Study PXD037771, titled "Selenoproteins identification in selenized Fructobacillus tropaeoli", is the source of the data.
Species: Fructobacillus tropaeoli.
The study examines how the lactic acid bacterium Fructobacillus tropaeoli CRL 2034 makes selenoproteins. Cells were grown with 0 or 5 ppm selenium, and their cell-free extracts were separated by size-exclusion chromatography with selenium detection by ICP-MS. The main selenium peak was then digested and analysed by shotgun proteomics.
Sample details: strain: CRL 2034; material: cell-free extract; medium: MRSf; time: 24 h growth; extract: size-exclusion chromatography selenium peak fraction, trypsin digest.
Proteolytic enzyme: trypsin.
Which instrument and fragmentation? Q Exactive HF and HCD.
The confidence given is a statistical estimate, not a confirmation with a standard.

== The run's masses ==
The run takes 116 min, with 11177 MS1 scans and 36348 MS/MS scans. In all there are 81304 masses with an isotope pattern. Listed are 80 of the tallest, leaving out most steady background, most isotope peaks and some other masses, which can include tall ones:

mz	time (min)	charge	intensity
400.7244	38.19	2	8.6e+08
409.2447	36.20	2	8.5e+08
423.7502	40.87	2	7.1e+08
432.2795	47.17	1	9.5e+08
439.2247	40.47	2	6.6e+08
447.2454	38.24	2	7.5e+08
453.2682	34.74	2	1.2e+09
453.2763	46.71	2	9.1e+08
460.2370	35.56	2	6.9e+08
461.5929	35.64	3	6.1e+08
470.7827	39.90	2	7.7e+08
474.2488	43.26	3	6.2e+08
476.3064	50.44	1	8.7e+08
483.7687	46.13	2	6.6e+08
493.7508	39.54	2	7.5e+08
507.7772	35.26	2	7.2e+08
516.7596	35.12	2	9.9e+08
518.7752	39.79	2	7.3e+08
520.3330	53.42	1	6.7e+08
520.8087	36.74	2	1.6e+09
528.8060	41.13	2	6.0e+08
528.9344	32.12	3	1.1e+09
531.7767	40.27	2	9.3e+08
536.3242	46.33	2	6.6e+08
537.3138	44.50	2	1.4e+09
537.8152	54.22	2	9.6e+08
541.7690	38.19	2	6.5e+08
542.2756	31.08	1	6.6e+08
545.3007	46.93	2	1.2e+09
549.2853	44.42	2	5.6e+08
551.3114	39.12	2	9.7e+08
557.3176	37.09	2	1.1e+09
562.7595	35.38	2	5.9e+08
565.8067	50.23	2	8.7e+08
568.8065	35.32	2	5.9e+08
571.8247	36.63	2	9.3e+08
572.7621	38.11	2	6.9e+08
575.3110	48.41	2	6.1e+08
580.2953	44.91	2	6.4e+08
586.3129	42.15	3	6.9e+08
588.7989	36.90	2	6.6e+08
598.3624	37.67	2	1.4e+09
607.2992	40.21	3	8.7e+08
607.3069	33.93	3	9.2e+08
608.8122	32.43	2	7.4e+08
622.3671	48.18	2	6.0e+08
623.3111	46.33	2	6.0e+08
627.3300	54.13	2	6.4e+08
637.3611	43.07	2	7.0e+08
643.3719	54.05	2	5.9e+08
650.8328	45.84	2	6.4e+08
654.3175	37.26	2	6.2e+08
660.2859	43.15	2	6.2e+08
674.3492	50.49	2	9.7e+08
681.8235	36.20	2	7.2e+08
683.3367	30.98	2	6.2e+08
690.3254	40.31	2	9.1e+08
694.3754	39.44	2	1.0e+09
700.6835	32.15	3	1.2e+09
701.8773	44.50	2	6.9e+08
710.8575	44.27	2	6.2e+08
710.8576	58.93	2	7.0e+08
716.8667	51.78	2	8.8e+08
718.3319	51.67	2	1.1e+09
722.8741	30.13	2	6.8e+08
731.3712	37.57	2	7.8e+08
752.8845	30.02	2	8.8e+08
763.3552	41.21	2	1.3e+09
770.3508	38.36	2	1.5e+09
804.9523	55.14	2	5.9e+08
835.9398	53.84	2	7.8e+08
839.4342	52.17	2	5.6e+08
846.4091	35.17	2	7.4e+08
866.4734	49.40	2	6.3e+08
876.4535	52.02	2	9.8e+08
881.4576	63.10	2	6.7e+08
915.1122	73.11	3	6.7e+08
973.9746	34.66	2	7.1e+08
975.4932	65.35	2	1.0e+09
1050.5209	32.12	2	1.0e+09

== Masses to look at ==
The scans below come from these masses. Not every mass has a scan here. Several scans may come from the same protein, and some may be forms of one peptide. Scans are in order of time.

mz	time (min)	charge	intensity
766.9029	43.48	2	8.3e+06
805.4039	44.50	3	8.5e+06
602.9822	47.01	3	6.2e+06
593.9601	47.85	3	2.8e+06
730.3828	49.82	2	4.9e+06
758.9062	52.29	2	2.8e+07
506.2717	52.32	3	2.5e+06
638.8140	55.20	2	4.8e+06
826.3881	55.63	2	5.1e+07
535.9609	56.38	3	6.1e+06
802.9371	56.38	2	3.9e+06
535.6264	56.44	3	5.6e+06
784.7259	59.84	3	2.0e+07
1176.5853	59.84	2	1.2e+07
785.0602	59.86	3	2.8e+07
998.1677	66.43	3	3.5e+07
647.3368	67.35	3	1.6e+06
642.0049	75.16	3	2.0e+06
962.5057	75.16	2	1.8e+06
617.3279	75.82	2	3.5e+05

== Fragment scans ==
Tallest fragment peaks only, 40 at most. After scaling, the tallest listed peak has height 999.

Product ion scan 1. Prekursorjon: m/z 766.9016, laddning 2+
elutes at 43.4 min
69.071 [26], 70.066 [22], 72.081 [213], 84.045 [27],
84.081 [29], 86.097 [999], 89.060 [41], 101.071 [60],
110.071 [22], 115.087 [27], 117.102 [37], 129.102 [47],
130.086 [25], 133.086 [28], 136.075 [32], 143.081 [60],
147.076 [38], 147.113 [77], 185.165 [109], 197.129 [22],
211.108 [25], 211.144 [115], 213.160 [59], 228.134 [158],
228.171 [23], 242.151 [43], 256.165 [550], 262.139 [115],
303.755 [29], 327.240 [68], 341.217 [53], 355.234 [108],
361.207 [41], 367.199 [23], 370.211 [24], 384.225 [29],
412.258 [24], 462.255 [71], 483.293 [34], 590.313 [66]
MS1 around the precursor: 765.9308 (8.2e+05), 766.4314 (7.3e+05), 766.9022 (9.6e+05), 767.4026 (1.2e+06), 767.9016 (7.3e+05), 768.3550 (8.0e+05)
Suggested sequence: AAIVQLEAM(+15.99)GATVDK
Match confidence: 99%
Lower-ranked matches: none found
What each peak is:
147.11  y1
262.14  y2
361.21  y3
462.26  y4
590.31  y6
143.08  b2
256.17  b3
355.23  b4
483.29  b5
129.10  y1-18
130.09  y1-17
115.09  a2
228.17  a3
327.24  a4
185.17  int(IV-28)
213.16  int(IV)
228.13  int(VQ)
242.15  int(QL)
341.22  int(IVQ)
412.26  int(AIVQ)
72.08  immonium V
84.05  immonium E-18
84.08  immonium K-17
86.10  immonium L/I
101.07  immonium Q

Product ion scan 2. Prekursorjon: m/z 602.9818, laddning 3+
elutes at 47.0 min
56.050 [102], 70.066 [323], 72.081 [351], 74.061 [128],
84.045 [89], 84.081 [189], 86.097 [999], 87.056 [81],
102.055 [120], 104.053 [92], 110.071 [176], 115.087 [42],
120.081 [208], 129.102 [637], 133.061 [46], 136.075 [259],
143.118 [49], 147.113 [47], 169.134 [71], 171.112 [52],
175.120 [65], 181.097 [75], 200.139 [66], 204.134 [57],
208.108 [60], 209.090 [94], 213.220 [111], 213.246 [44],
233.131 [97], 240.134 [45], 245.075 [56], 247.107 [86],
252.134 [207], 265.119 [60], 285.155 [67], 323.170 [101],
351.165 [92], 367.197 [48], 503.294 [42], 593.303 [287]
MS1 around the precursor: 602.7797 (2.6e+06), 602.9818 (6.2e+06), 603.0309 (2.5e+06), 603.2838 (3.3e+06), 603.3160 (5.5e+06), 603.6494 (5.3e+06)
Suggested sequence: QPAAFNGLVGMKPTYGR
Match confidence: 60%
Lower-ranked matches: none found
What each peak is:
175.12  y1
593.30  y5
208.11  b2-18
209.09  b2-17
351.17  b4-17
143.12  int(GL-28)
171.11  int(GL)
240.13  int(PAA)
247.11  int(TY-18)
265.12  int(TY)
285.16  int(NGL)
70.07  immonium P
72.08  immonium V
74.06  immonium T
84.05  immonium Q-17
84.08  immonium K-17
86.10  immonium L/I
87.06  immonium N
104.05  immonium M
120.08  immonium F
136.08  immonium Y

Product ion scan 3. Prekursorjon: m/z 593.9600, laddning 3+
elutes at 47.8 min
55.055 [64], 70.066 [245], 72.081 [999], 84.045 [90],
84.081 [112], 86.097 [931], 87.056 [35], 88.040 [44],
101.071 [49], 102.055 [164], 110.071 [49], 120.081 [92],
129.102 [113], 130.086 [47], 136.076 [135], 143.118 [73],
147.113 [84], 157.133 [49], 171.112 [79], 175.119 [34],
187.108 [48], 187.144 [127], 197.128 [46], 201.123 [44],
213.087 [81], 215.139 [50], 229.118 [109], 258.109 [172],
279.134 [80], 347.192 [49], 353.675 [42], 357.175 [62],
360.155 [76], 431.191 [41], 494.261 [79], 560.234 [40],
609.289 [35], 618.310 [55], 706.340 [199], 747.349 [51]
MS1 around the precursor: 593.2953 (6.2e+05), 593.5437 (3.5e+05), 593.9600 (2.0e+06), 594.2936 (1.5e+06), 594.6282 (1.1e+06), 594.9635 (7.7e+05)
Suggested sequence: KDSTSVELDVPDFAEK
Match confidence: 90%
Lower-ranked matches: none found
What each peak is:
147.11  y1
347.19  y3
494.26  y4
609.29  y5
706.34  y6
353.68  y6(2+)
618.31  b6
747.35  b7
129.10  y1-18
130.09  y1-17
187.11  int(SV)
197.13  int(VP)
201.12  int(VE-28)
213.09  int(PD)
229.12  int(VE)
360.16  int(PDF)
431.19  int(PDFA)
560.23  int(PDFAE)
70.07  immonium P
72.08  immonium V
84.05  immonium E-18
84.08  immonium K-17
86.10  immonium L/I
88.04  immonium D
102.06  immonium E
120.08  immonium F

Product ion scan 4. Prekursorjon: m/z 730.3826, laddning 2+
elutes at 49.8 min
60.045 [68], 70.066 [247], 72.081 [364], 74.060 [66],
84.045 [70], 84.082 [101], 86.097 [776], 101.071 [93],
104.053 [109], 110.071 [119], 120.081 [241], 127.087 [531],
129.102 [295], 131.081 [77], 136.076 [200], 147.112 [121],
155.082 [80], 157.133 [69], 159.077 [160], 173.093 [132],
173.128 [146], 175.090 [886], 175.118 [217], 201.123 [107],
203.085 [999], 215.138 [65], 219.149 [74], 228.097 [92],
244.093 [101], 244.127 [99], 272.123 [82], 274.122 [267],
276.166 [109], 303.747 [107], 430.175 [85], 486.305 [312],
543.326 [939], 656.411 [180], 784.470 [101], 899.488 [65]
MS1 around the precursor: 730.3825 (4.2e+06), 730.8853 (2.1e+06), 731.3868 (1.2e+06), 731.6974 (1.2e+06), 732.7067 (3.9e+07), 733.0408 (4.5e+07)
Suggested sequence: AMASSLDQIGPLTR
Match confidence: 99%
Lower-ranked matches: none found
What each peak is:
175.12  y1
276.17  y2
486.31  y4
543.33  y5
656.41  y6
784.47  y7
899.49  y8
203.09  b2
274.12  b3
430.18  b5-18
175.09  a2
127.09  int(GP-28)
131.08  int(AS-28)
155.08  int(GP)
159.08  int(AS)
173.13  int(SL-28)
201.12  int(SL)
215.14  int(LT)
244.09  int(DQ)
60.05  immonium S
70.07  immonium P
74.06  immonium T
84.05  immonium Q-17
86.10  immonium L/I
101.07  immonium Q
104.05  immonium M

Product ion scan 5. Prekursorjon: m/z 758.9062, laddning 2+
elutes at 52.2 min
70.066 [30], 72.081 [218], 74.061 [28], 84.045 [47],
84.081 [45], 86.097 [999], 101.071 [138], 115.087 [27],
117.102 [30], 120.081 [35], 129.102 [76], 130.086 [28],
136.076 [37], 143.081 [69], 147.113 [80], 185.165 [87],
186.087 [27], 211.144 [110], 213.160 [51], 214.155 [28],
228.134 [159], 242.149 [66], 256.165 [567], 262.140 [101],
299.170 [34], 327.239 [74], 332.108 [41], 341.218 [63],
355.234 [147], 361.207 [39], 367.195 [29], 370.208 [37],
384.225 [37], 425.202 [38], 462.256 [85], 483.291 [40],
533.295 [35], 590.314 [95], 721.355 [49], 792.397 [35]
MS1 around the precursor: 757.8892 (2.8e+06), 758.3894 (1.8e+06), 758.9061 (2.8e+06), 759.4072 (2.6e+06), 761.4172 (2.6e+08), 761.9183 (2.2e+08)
Compared with scan 1, the neutral mass is about 15.99 Da lighter. The peaks in common include scan 1's b3, b4, b5, y1, y2, y3, y4 and y6.
Suggested sequence: AAIVQLEAMGATVDK
Match confidence: 99%
Lower-ranked matches: none found
What each peak is:
147.11  y1
262.14  y2
361.21  y3
462.26  y4
533.30  y5
590.31  y6
721.36  y7
792.40  y8
143.08  b2
256.17  b3
355.23  b4
483.29  b5
129.10  y1-18
130.09  y1-17
115.09  a2
327.24  a4
185.17  int(IV-28)
213.16  int(IV)
214.16  int(QL-28)
228.13  int(VQ)
242.15  int(QL)
341.22  int(IVQ)
72.08  immonium V
74.06  immonium T
84.05  immonium E-18
84.08  immonium K-17
86.10  immonium L/I
101.07  immonium Q

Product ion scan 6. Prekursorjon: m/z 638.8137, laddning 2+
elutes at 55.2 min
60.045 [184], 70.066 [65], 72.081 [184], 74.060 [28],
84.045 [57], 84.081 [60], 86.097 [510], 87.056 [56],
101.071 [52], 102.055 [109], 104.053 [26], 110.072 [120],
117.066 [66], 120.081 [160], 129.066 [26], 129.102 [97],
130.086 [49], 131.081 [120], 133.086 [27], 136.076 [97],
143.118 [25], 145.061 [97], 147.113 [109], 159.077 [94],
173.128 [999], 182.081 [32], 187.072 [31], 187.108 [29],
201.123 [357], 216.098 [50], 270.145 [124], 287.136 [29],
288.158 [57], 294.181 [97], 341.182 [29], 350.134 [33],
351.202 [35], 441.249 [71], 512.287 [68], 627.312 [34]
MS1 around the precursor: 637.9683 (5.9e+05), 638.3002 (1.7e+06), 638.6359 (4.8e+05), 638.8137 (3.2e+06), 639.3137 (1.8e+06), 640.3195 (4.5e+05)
Suggested sequence: SLSAGAYDAFFK
Match confidence: 99%
Lower-ranked matches: none found
What each peak is:
147.11  y1
294.18  y2
441.25  y3
512.29  y4
627.31  y5
201.12  b2
288.16  b3
129.10  y1-18
130.09  y1-17
270.15  b3-18
341.18  b4-18
60.05  a1
173.13  a2
101.07  int(AG-28)
129.07  int(AG)
131.08  int(SA-28)
159.08  int(SA)
187.07  int(DA)
216.10  int(SAG)
287.14  int(SAGA)
350.13  int(AYD)
84.08  immonium K-17
86.10  immonium L/I
120.08  immonium F
136.08  immonium Y

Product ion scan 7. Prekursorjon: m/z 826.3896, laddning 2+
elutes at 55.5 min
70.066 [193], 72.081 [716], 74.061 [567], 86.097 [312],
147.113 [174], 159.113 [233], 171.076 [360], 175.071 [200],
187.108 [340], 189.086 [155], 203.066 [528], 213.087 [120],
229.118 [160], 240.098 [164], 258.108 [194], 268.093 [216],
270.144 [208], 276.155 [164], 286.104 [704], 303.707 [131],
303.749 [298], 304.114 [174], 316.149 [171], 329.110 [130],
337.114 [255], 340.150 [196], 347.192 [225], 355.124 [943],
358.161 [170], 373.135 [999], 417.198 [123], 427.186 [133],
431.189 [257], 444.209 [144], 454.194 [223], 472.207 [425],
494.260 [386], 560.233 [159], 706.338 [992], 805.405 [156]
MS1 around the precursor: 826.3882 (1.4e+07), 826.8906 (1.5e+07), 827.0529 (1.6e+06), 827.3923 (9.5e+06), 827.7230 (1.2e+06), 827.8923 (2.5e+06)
Compared with scan 3, this peptide measures about 128.09 Da lighter. The peaks in common include that scan's y1, y3, y4 and y6.
Suggested sequence: DSTSVELDVPDFAEK
Match confidence: 99%
Lower-ranked matches: none found
What each peak is:
147.11  y1
276.16  y2
347.19  y3
494.26  y4
706.34  y6
805.41  y7
203.07  b2
304.11  b3
286.10  b3-18
373.14  b4-18
472.21  b5-18
175.07  a2
159.11  int(SV-28)
171.08  int(ST-18)
187.11  int(SV)
189.09  int(ST)
213.09  int(PD)
229.12  int(VE)
316.15  int(SVE)
340.15  int(ELD-18)
358.16  int(ELD)
417.20  int(TSVE)
431.19  int(PDFA)
560.23  int(PDFAE)
70.07  immonium P
72.08  immonium V
74.06  immonium T
86.10  immonium L/I

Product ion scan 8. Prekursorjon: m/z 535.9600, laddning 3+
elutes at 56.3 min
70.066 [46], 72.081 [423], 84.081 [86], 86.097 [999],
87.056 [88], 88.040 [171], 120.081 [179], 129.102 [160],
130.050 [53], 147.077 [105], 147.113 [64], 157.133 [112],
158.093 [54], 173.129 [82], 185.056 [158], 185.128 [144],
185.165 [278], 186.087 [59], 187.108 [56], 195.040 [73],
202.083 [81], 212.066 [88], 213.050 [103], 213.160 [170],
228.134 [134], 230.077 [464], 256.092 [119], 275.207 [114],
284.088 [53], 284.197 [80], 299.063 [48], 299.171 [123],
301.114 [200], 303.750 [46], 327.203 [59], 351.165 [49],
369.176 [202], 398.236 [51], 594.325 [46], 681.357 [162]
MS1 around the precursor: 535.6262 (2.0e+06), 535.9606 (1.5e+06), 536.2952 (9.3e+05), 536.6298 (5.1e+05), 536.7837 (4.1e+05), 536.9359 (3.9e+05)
Suggested sequence: DNALVLNAISGFDKK as its M+1 isotope
Match confidence: 90%
Lower-ranked matches: none found
What each peak is:
147.11  y1
275.21  y2
594.33  y5
681.36  y6
230.08  b2
301.11  b3
129.10  y1-18
187.11  y3-17(2+)
212.07  b2-18
213.05  b2-17
284.09  b3-17
88.04  a1
202.08  a2
157.13  int(AL-28)
158.09  int(NA-28)
185.13  int(AL)
185.17  int(LV-28)
186.09  int(NA)
213.16  int(LV)
228.13  int(LN)
284.20  int(ALV)
299.17  int(NAL)
327.20  int(VLN)
398.24  int(NALV)
72.08  immonium V
84.08  immonium K-17
86.10  immonium L/I
87.06  immonium N
120.08  immonium F

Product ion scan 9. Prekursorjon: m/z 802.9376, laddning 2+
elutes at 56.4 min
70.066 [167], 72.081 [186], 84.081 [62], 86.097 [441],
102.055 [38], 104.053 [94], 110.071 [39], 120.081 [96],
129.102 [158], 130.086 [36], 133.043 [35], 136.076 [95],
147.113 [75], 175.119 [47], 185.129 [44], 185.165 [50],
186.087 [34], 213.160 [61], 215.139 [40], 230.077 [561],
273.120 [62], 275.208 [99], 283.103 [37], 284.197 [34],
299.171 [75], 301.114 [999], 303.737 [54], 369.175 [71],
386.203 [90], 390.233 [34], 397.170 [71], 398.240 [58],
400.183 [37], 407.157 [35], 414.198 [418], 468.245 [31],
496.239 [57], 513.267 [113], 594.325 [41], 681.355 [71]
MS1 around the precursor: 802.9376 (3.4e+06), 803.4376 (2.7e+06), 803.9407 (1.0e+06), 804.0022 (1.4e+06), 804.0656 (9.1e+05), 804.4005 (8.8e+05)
Suggested sequence: DNALVLNAISGFDKK
Match confidence: 99%
Lower-ranked matches: none found
What each peak is:
147.11  y1
275.21  y2
390.23  y3
594.33  y5
681.36  y6
230.08  b2
301.11  b3
414.20  b4
513.27  b5
129.10  y1-18
130.09  y1-17
283.10  b3-18
397.17  b4-17
496.24  b5-17
273.12  a3
386.20  a4
185.13  int(AL)
185.17  int(LV-28)
186.09  int(NA)
213.16  int(LV)
284.20  int(ALV)
299.17  int(NAL)
398.24  int(NALV)
407.16  int(SGFD)
72.08  immonium V
84.08  immonium K-17
86.10  immonium L/I
120.08  immonium F

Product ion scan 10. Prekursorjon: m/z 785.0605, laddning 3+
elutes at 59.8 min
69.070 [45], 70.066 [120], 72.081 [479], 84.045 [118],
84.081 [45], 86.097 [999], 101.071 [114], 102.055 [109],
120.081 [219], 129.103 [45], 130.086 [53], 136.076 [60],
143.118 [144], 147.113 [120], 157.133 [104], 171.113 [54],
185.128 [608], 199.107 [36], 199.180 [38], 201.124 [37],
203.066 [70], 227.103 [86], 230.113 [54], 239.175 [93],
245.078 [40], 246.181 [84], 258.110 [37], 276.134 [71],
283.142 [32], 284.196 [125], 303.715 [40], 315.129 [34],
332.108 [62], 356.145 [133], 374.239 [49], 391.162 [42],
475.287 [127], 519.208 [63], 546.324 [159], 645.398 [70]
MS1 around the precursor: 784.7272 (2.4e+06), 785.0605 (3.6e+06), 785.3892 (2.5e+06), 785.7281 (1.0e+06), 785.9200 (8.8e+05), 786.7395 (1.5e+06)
Suggested sequence: IAVPEEYFQEGISDEVATQVK as its M+1 isotope
Match confidence: 90%
Lower-ranked matches: none found
What each peak is:
147.11  y1
246.18  y2
374.24  y3
475.29  y4
546.32  y5
645.40  y6
185.13  b2
284.20  b3
129.10  y1-18
130.09  y1-17
157.13  a2
143.12  int(AV-28)
171.11  int(AV)
199.11  int(PE-28)
201.12  int(IS)
203.07  int(SD)
227.10  int(PE)
230.11  int(TQ)
245.08  int(DE)
258.11  int(QE)
276.13  int(FQ)
315.13  int(QEG)
332.11  int(SDE)
356.15  int(PEE)
519.21  int(PEEY)
70.07  immonium P
72.08  immonium V
84.05  immonium E-18
84.08  immonium K-17
86.10  immonium L/I
101.07  immonium Q
102.06  immonium E
120.08  immonium F
136.08  immonium Y

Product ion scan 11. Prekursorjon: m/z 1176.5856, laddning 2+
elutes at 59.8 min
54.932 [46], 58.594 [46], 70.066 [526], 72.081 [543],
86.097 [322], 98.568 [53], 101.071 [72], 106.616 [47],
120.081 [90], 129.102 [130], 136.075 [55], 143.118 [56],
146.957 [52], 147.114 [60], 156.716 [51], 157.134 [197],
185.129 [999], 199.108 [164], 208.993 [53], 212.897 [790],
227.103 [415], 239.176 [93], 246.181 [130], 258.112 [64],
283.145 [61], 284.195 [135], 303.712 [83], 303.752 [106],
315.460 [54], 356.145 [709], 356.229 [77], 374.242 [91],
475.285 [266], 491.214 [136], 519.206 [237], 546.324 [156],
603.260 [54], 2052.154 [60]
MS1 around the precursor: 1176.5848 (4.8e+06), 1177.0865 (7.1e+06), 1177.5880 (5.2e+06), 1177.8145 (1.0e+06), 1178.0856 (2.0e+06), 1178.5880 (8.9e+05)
Suggested sequence: IAVPEEYFQEGISDEVATQVK
Match confidence: 90%
Lower-ranked matches: none found
What each peak is:
147.11  y1
246.18  y2
374.24  y3
475.29  y4
546.32  y5
185.13  b2
284.20  b3
129.10  y1-18
356.23  y3-18
157.13  a2
199.11  int(PE-28)
227.10  int(PE)
356.15  int(PEE)
519.21  int(PEEY)
70.07  immonium P
72.08  immonium V
86.10  immonium L/I
101.07  immonium Q
120.08  immonium F
136.08  immonium Y

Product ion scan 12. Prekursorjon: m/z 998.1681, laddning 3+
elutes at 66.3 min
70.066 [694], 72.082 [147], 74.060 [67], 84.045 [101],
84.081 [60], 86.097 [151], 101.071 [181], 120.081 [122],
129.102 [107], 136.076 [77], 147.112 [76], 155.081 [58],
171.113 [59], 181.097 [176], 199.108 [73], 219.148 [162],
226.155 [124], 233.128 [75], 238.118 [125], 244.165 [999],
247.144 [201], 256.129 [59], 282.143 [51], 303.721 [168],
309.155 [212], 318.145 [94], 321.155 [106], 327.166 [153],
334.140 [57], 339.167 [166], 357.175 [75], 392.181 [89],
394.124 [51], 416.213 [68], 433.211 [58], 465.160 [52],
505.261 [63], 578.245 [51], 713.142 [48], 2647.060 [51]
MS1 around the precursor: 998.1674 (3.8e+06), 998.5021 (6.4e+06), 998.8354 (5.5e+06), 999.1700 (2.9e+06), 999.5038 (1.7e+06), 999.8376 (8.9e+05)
Suggested sequence: VFADYDLIVGPTTPTQPYGIGEEIGDPK
Match confidence: 60%
Lower-ranked matches: none found
What each peak is:
147.11  y1
74.06  y1(2+)
244.17  y2
416.21  y4
247.14  b2
433.21  b4
129.10  y1-18
226.16  y2-18
219.15  a2
155.08  int(GP)
171.11  int(GI)
181.10  int(PT-18)
199.11  int(PT)
238.12  int(GPT-18)
256.13  int(GPT)
309.16  int(PTQ-18)
318.15  int(PYG)
327.17  int(PTQ)
334.14  int(FAD)
357.18  int(GPTT)
392.18  int(YDL)
394.12  int(DYD)
465.16  int(ADYD)
505.26  int(YDLI)
70.07  immonium P
72.08  immonium V
84.05  immonium E-18
84.08  immonium K-17
86.10  immonium L/I
101.07  immonium Q
120.08  immonium F
136.08  immonium Y

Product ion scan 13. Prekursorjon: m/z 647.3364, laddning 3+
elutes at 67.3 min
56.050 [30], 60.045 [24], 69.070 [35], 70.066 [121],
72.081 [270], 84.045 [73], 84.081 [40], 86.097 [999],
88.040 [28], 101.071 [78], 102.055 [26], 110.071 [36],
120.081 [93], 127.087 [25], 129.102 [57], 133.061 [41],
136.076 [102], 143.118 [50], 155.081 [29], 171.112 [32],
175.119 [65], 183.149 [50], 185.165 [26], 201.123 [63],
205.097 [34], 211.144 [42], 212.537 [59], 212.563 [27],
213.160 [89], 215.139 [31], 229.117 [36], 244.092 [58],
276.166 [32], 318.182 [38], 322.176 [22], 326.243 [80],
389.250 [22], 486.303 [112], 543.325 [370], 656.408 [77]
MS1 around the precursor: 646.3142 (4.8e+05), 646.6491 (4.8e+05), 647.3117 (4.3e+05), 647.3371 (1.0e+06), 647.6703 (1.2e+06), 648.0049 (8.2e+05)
Relative to scan 4, the neutral mass is about 480.24 Da heavier. The peaks in common include scan 4's y1, y2, y4, y5 and y6.
Suggested sequence: FGLFAM(+15.99)ASSLDQIGPLTR
Match confidence: 90%
Lower-ranked matches: none found
What each peak is:
175.12  y1
276.17  y2
389.25  y3
486.30  y4
543.33  y5
656.41  y6
205.10  b2
318.18  b3
127.09  int(GP-28)
143.12  int(GL-28)
155.08  int(GP)
171.11  int(GL)
183.15  int(PL-28)
201.12  int(SL)
211.14  int(PL)
215.14  int(LT)
229.12  int(LD)
244.09  int(DQ)
60.05  immonium S
70.07  immonium P
84.05  immonium Q-17
86.10  immonium L/I
88.04  immonium D
101.07  immonium Q
120.08  immonium F

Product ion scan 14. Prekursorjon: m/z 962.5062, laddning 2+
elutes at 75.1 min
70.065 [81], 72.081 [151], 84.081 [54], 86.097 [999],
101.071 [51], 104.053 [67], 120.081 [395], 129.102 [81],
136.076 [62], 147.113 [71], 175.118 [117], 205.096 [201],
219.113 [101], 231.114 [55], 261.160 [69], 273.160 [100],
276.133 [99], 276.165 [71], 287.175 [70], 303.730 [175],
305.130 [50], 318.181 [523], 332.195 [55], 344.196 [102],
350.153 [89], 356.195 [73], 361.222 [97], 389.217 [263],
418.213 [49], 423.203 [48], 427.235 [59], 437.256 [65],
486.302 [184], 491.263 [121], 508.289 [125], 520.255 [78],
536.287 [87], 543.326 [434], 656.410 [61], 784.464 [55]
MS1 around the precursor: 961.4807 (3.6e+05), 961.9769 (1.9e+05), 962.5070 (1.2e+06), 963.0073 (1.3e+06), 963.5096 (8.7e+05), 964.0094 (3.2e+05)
Compared with scan 13, this peptide measures about 15.99 Da lighter. Shared peaks include that scan's b2, b3, y1, y2, y4, y5 and y6.
Suggested sequence: FGLFAMASSLDQIGPLTR
Match confidence: 98%
Lower-ranked matches: none found
What each peak is:
175.12  y1
276.17  y2
486.30  y4
543.33  y5
656.41  y6
784.46  y7
205.10  b2
318.18  b3
536.29  b5
508.29  a5
219.11  int(FA)
261.16  int(LF)
332.20  int(LFA)
350.15  int(FAM)
389.22  int(GLFA)
70.07  immonium P
86.10  immonium L/I
101.07  immonium Q
104.05  immonium M
120.08  immonium F

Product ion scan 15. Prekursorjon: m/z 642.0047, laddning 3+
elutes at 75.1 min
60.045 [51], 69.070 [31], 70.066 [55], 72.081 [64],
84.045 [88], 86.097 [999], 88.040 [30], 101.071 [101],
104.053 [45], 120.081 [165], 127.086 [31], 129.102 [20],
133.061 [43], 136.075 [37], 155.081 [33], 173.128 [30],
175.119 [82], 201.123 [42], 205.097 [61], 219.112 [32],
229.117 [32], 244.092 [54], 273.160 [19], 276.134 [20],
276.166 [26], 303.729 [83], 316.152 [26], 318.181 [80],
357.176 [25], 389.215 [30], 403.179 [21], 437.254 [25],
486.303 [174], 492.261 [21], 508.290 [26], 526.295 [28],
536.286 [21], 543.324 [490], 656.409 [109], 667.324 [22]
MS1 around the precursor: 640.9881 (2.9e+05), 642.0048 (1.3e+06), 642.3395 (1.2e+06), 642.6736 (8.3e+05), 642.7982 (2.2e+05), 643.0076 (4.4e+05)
Same neutral mass as scan 14, at another charge and at about the same time. The peaks in common include scan 14's b2, b3, b5, y1, y2, y4, y5 and y6.
Suggested sequence: FGLFAMASSLDQIGPLTR
Match confidence: 99%
Lower-ranked matches: none found
What each peak is:
175.12  y1
276.17  y2
486.30  y4
543.32  y5
656.41  y6
205.10  b2
318.18  b3
536.29  b5
667.32  b6
526.30  y5-17
508.29  a5
127.09  int(GP-28)
155.08  int(GP)
173.13  int(SL-28)
201.12  int(SL)
219.11  int(FA)
229.12  int(LD)
244.09  int(DQ)
316.15  int(SLD)
357.18  int(LDQ)
389.22  int(GLFA)
403.18  int(SSLD)
60.05  immonium S
70.07  immonium P
84.05  immonium Q-17
86.10  immonium L/I
88.04  immonium D
101.07  immonium Q
104.05  immonium M
120.08  immonium F

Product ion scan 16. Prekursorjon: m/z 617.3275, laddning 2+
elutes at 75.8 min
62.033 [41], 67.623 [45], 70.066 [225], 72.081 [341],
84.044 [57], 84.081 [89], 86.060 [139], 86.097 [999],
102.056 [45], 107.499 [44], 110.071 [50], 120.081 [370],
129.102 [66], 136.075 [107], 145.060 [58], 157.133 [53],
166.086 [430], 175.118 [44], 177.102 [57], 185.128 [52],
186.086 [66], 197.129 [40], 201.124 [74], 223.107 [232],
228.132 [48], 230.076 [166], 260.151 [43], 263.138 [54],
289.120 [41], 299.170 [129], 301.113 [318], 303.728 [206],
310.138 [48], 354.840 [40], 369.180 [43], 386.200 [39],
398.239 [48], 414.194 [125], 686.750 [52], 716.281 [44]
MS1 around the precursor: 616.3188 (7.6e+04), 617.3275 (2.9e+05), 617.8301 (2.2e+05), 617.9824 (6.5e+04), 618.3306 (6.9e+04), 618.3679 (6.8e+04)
Against scan 9, the neutral mass is about 371.22 Da lighter. The peaks in common include that scan's b2, b3 and b4. Shifted by that mass: that scan's y5 to 223.11 (y2 here), y6 to 310.14 (y3 here).
Suggested sequence: DNALVLNAISGF
Match confidence: 99%
Lower-ranked matches: none found
What each peak is:
166.09  y1
223.11  y2
310.14  y3
230.08  b2
301.11  b3
414.19  b4
386.20  a4
145.06  int(SG)
157.13  int(AL-28)
185.13  int(AL)
186.09  int(NA)
201.12  int(IS)
228.13  int(LN)
299.17  int(NAL)
398.24  int(NALV)
72.08  immonium V
86.10  immonium L/I
120.08  immonium F

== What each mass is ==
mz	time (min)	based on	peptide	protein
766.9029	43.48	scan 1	AAIVQLEAM(+15.99)GATVDK	gatA
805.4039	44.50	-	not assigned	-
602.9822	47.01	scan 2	QPAAFNGLVGMKPTYGR (uncertain)	gatA, if the peptide is right
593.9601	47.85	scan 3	KDSTSVELDVPDFAEK	gatA
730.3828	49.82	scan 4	AMASSLDQIGPLTR	gatA
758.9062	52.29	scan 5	AAIVQLEAMGATVDK	gatA
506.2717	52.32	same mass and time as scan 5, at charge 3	AAIVQLEAMGATVDK	gatA
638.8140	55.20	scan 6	SLSAGAYDAFFK	gatA
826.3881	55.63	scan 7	DSTSVELDVPDFAEK	gatA
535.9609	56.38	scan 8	DNALVLNAISGFDKK as its M+1 isotope	gatA
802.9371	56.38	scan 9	DNALVLNAISGFDKK	gatA
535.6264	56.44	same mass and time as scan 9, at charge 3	DNALVLNAISGFDKK	gatA
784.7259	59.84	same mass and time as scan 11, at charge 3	IAVPEEYFQEGISDEVATQVK	gatA
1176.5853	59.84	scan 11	IAVPEEYFQEGISDEVATQVK	gatA
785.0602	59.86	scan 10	IAVPEEYFQEGISDEVATQVK as its M+1 isotope	gatA
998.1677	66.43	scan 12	VFADYDLIVGPTTPTQPYGIGEEIGDPK (uncertain)	gatA, if the peptide is right
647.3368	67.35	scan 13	FGLFAM(+15.99)ASSLDQIGPLTR	gatA
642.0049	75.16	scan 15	FGLFAMASSLDQIGPLTR	gatA
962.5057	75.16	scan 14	FGLFAMASSLDQIGPLTR	gatA
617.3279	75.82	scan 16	DNALVLNAISGF	gatA

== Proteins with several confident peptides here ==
- Scans 1, 3, 4, 5, 6, 7, 8, 9, 10, 11, 13, 14, 15 and 16: 9 peptides of Glutamyl-tRNA(Gln) amidotransferase subunit A (gatA, A0A3F3H016). These scans cover residues 200-217, 221-250, 260-295 and 364-375 of its 487 residues. Scans 2 and 12 may belong here too.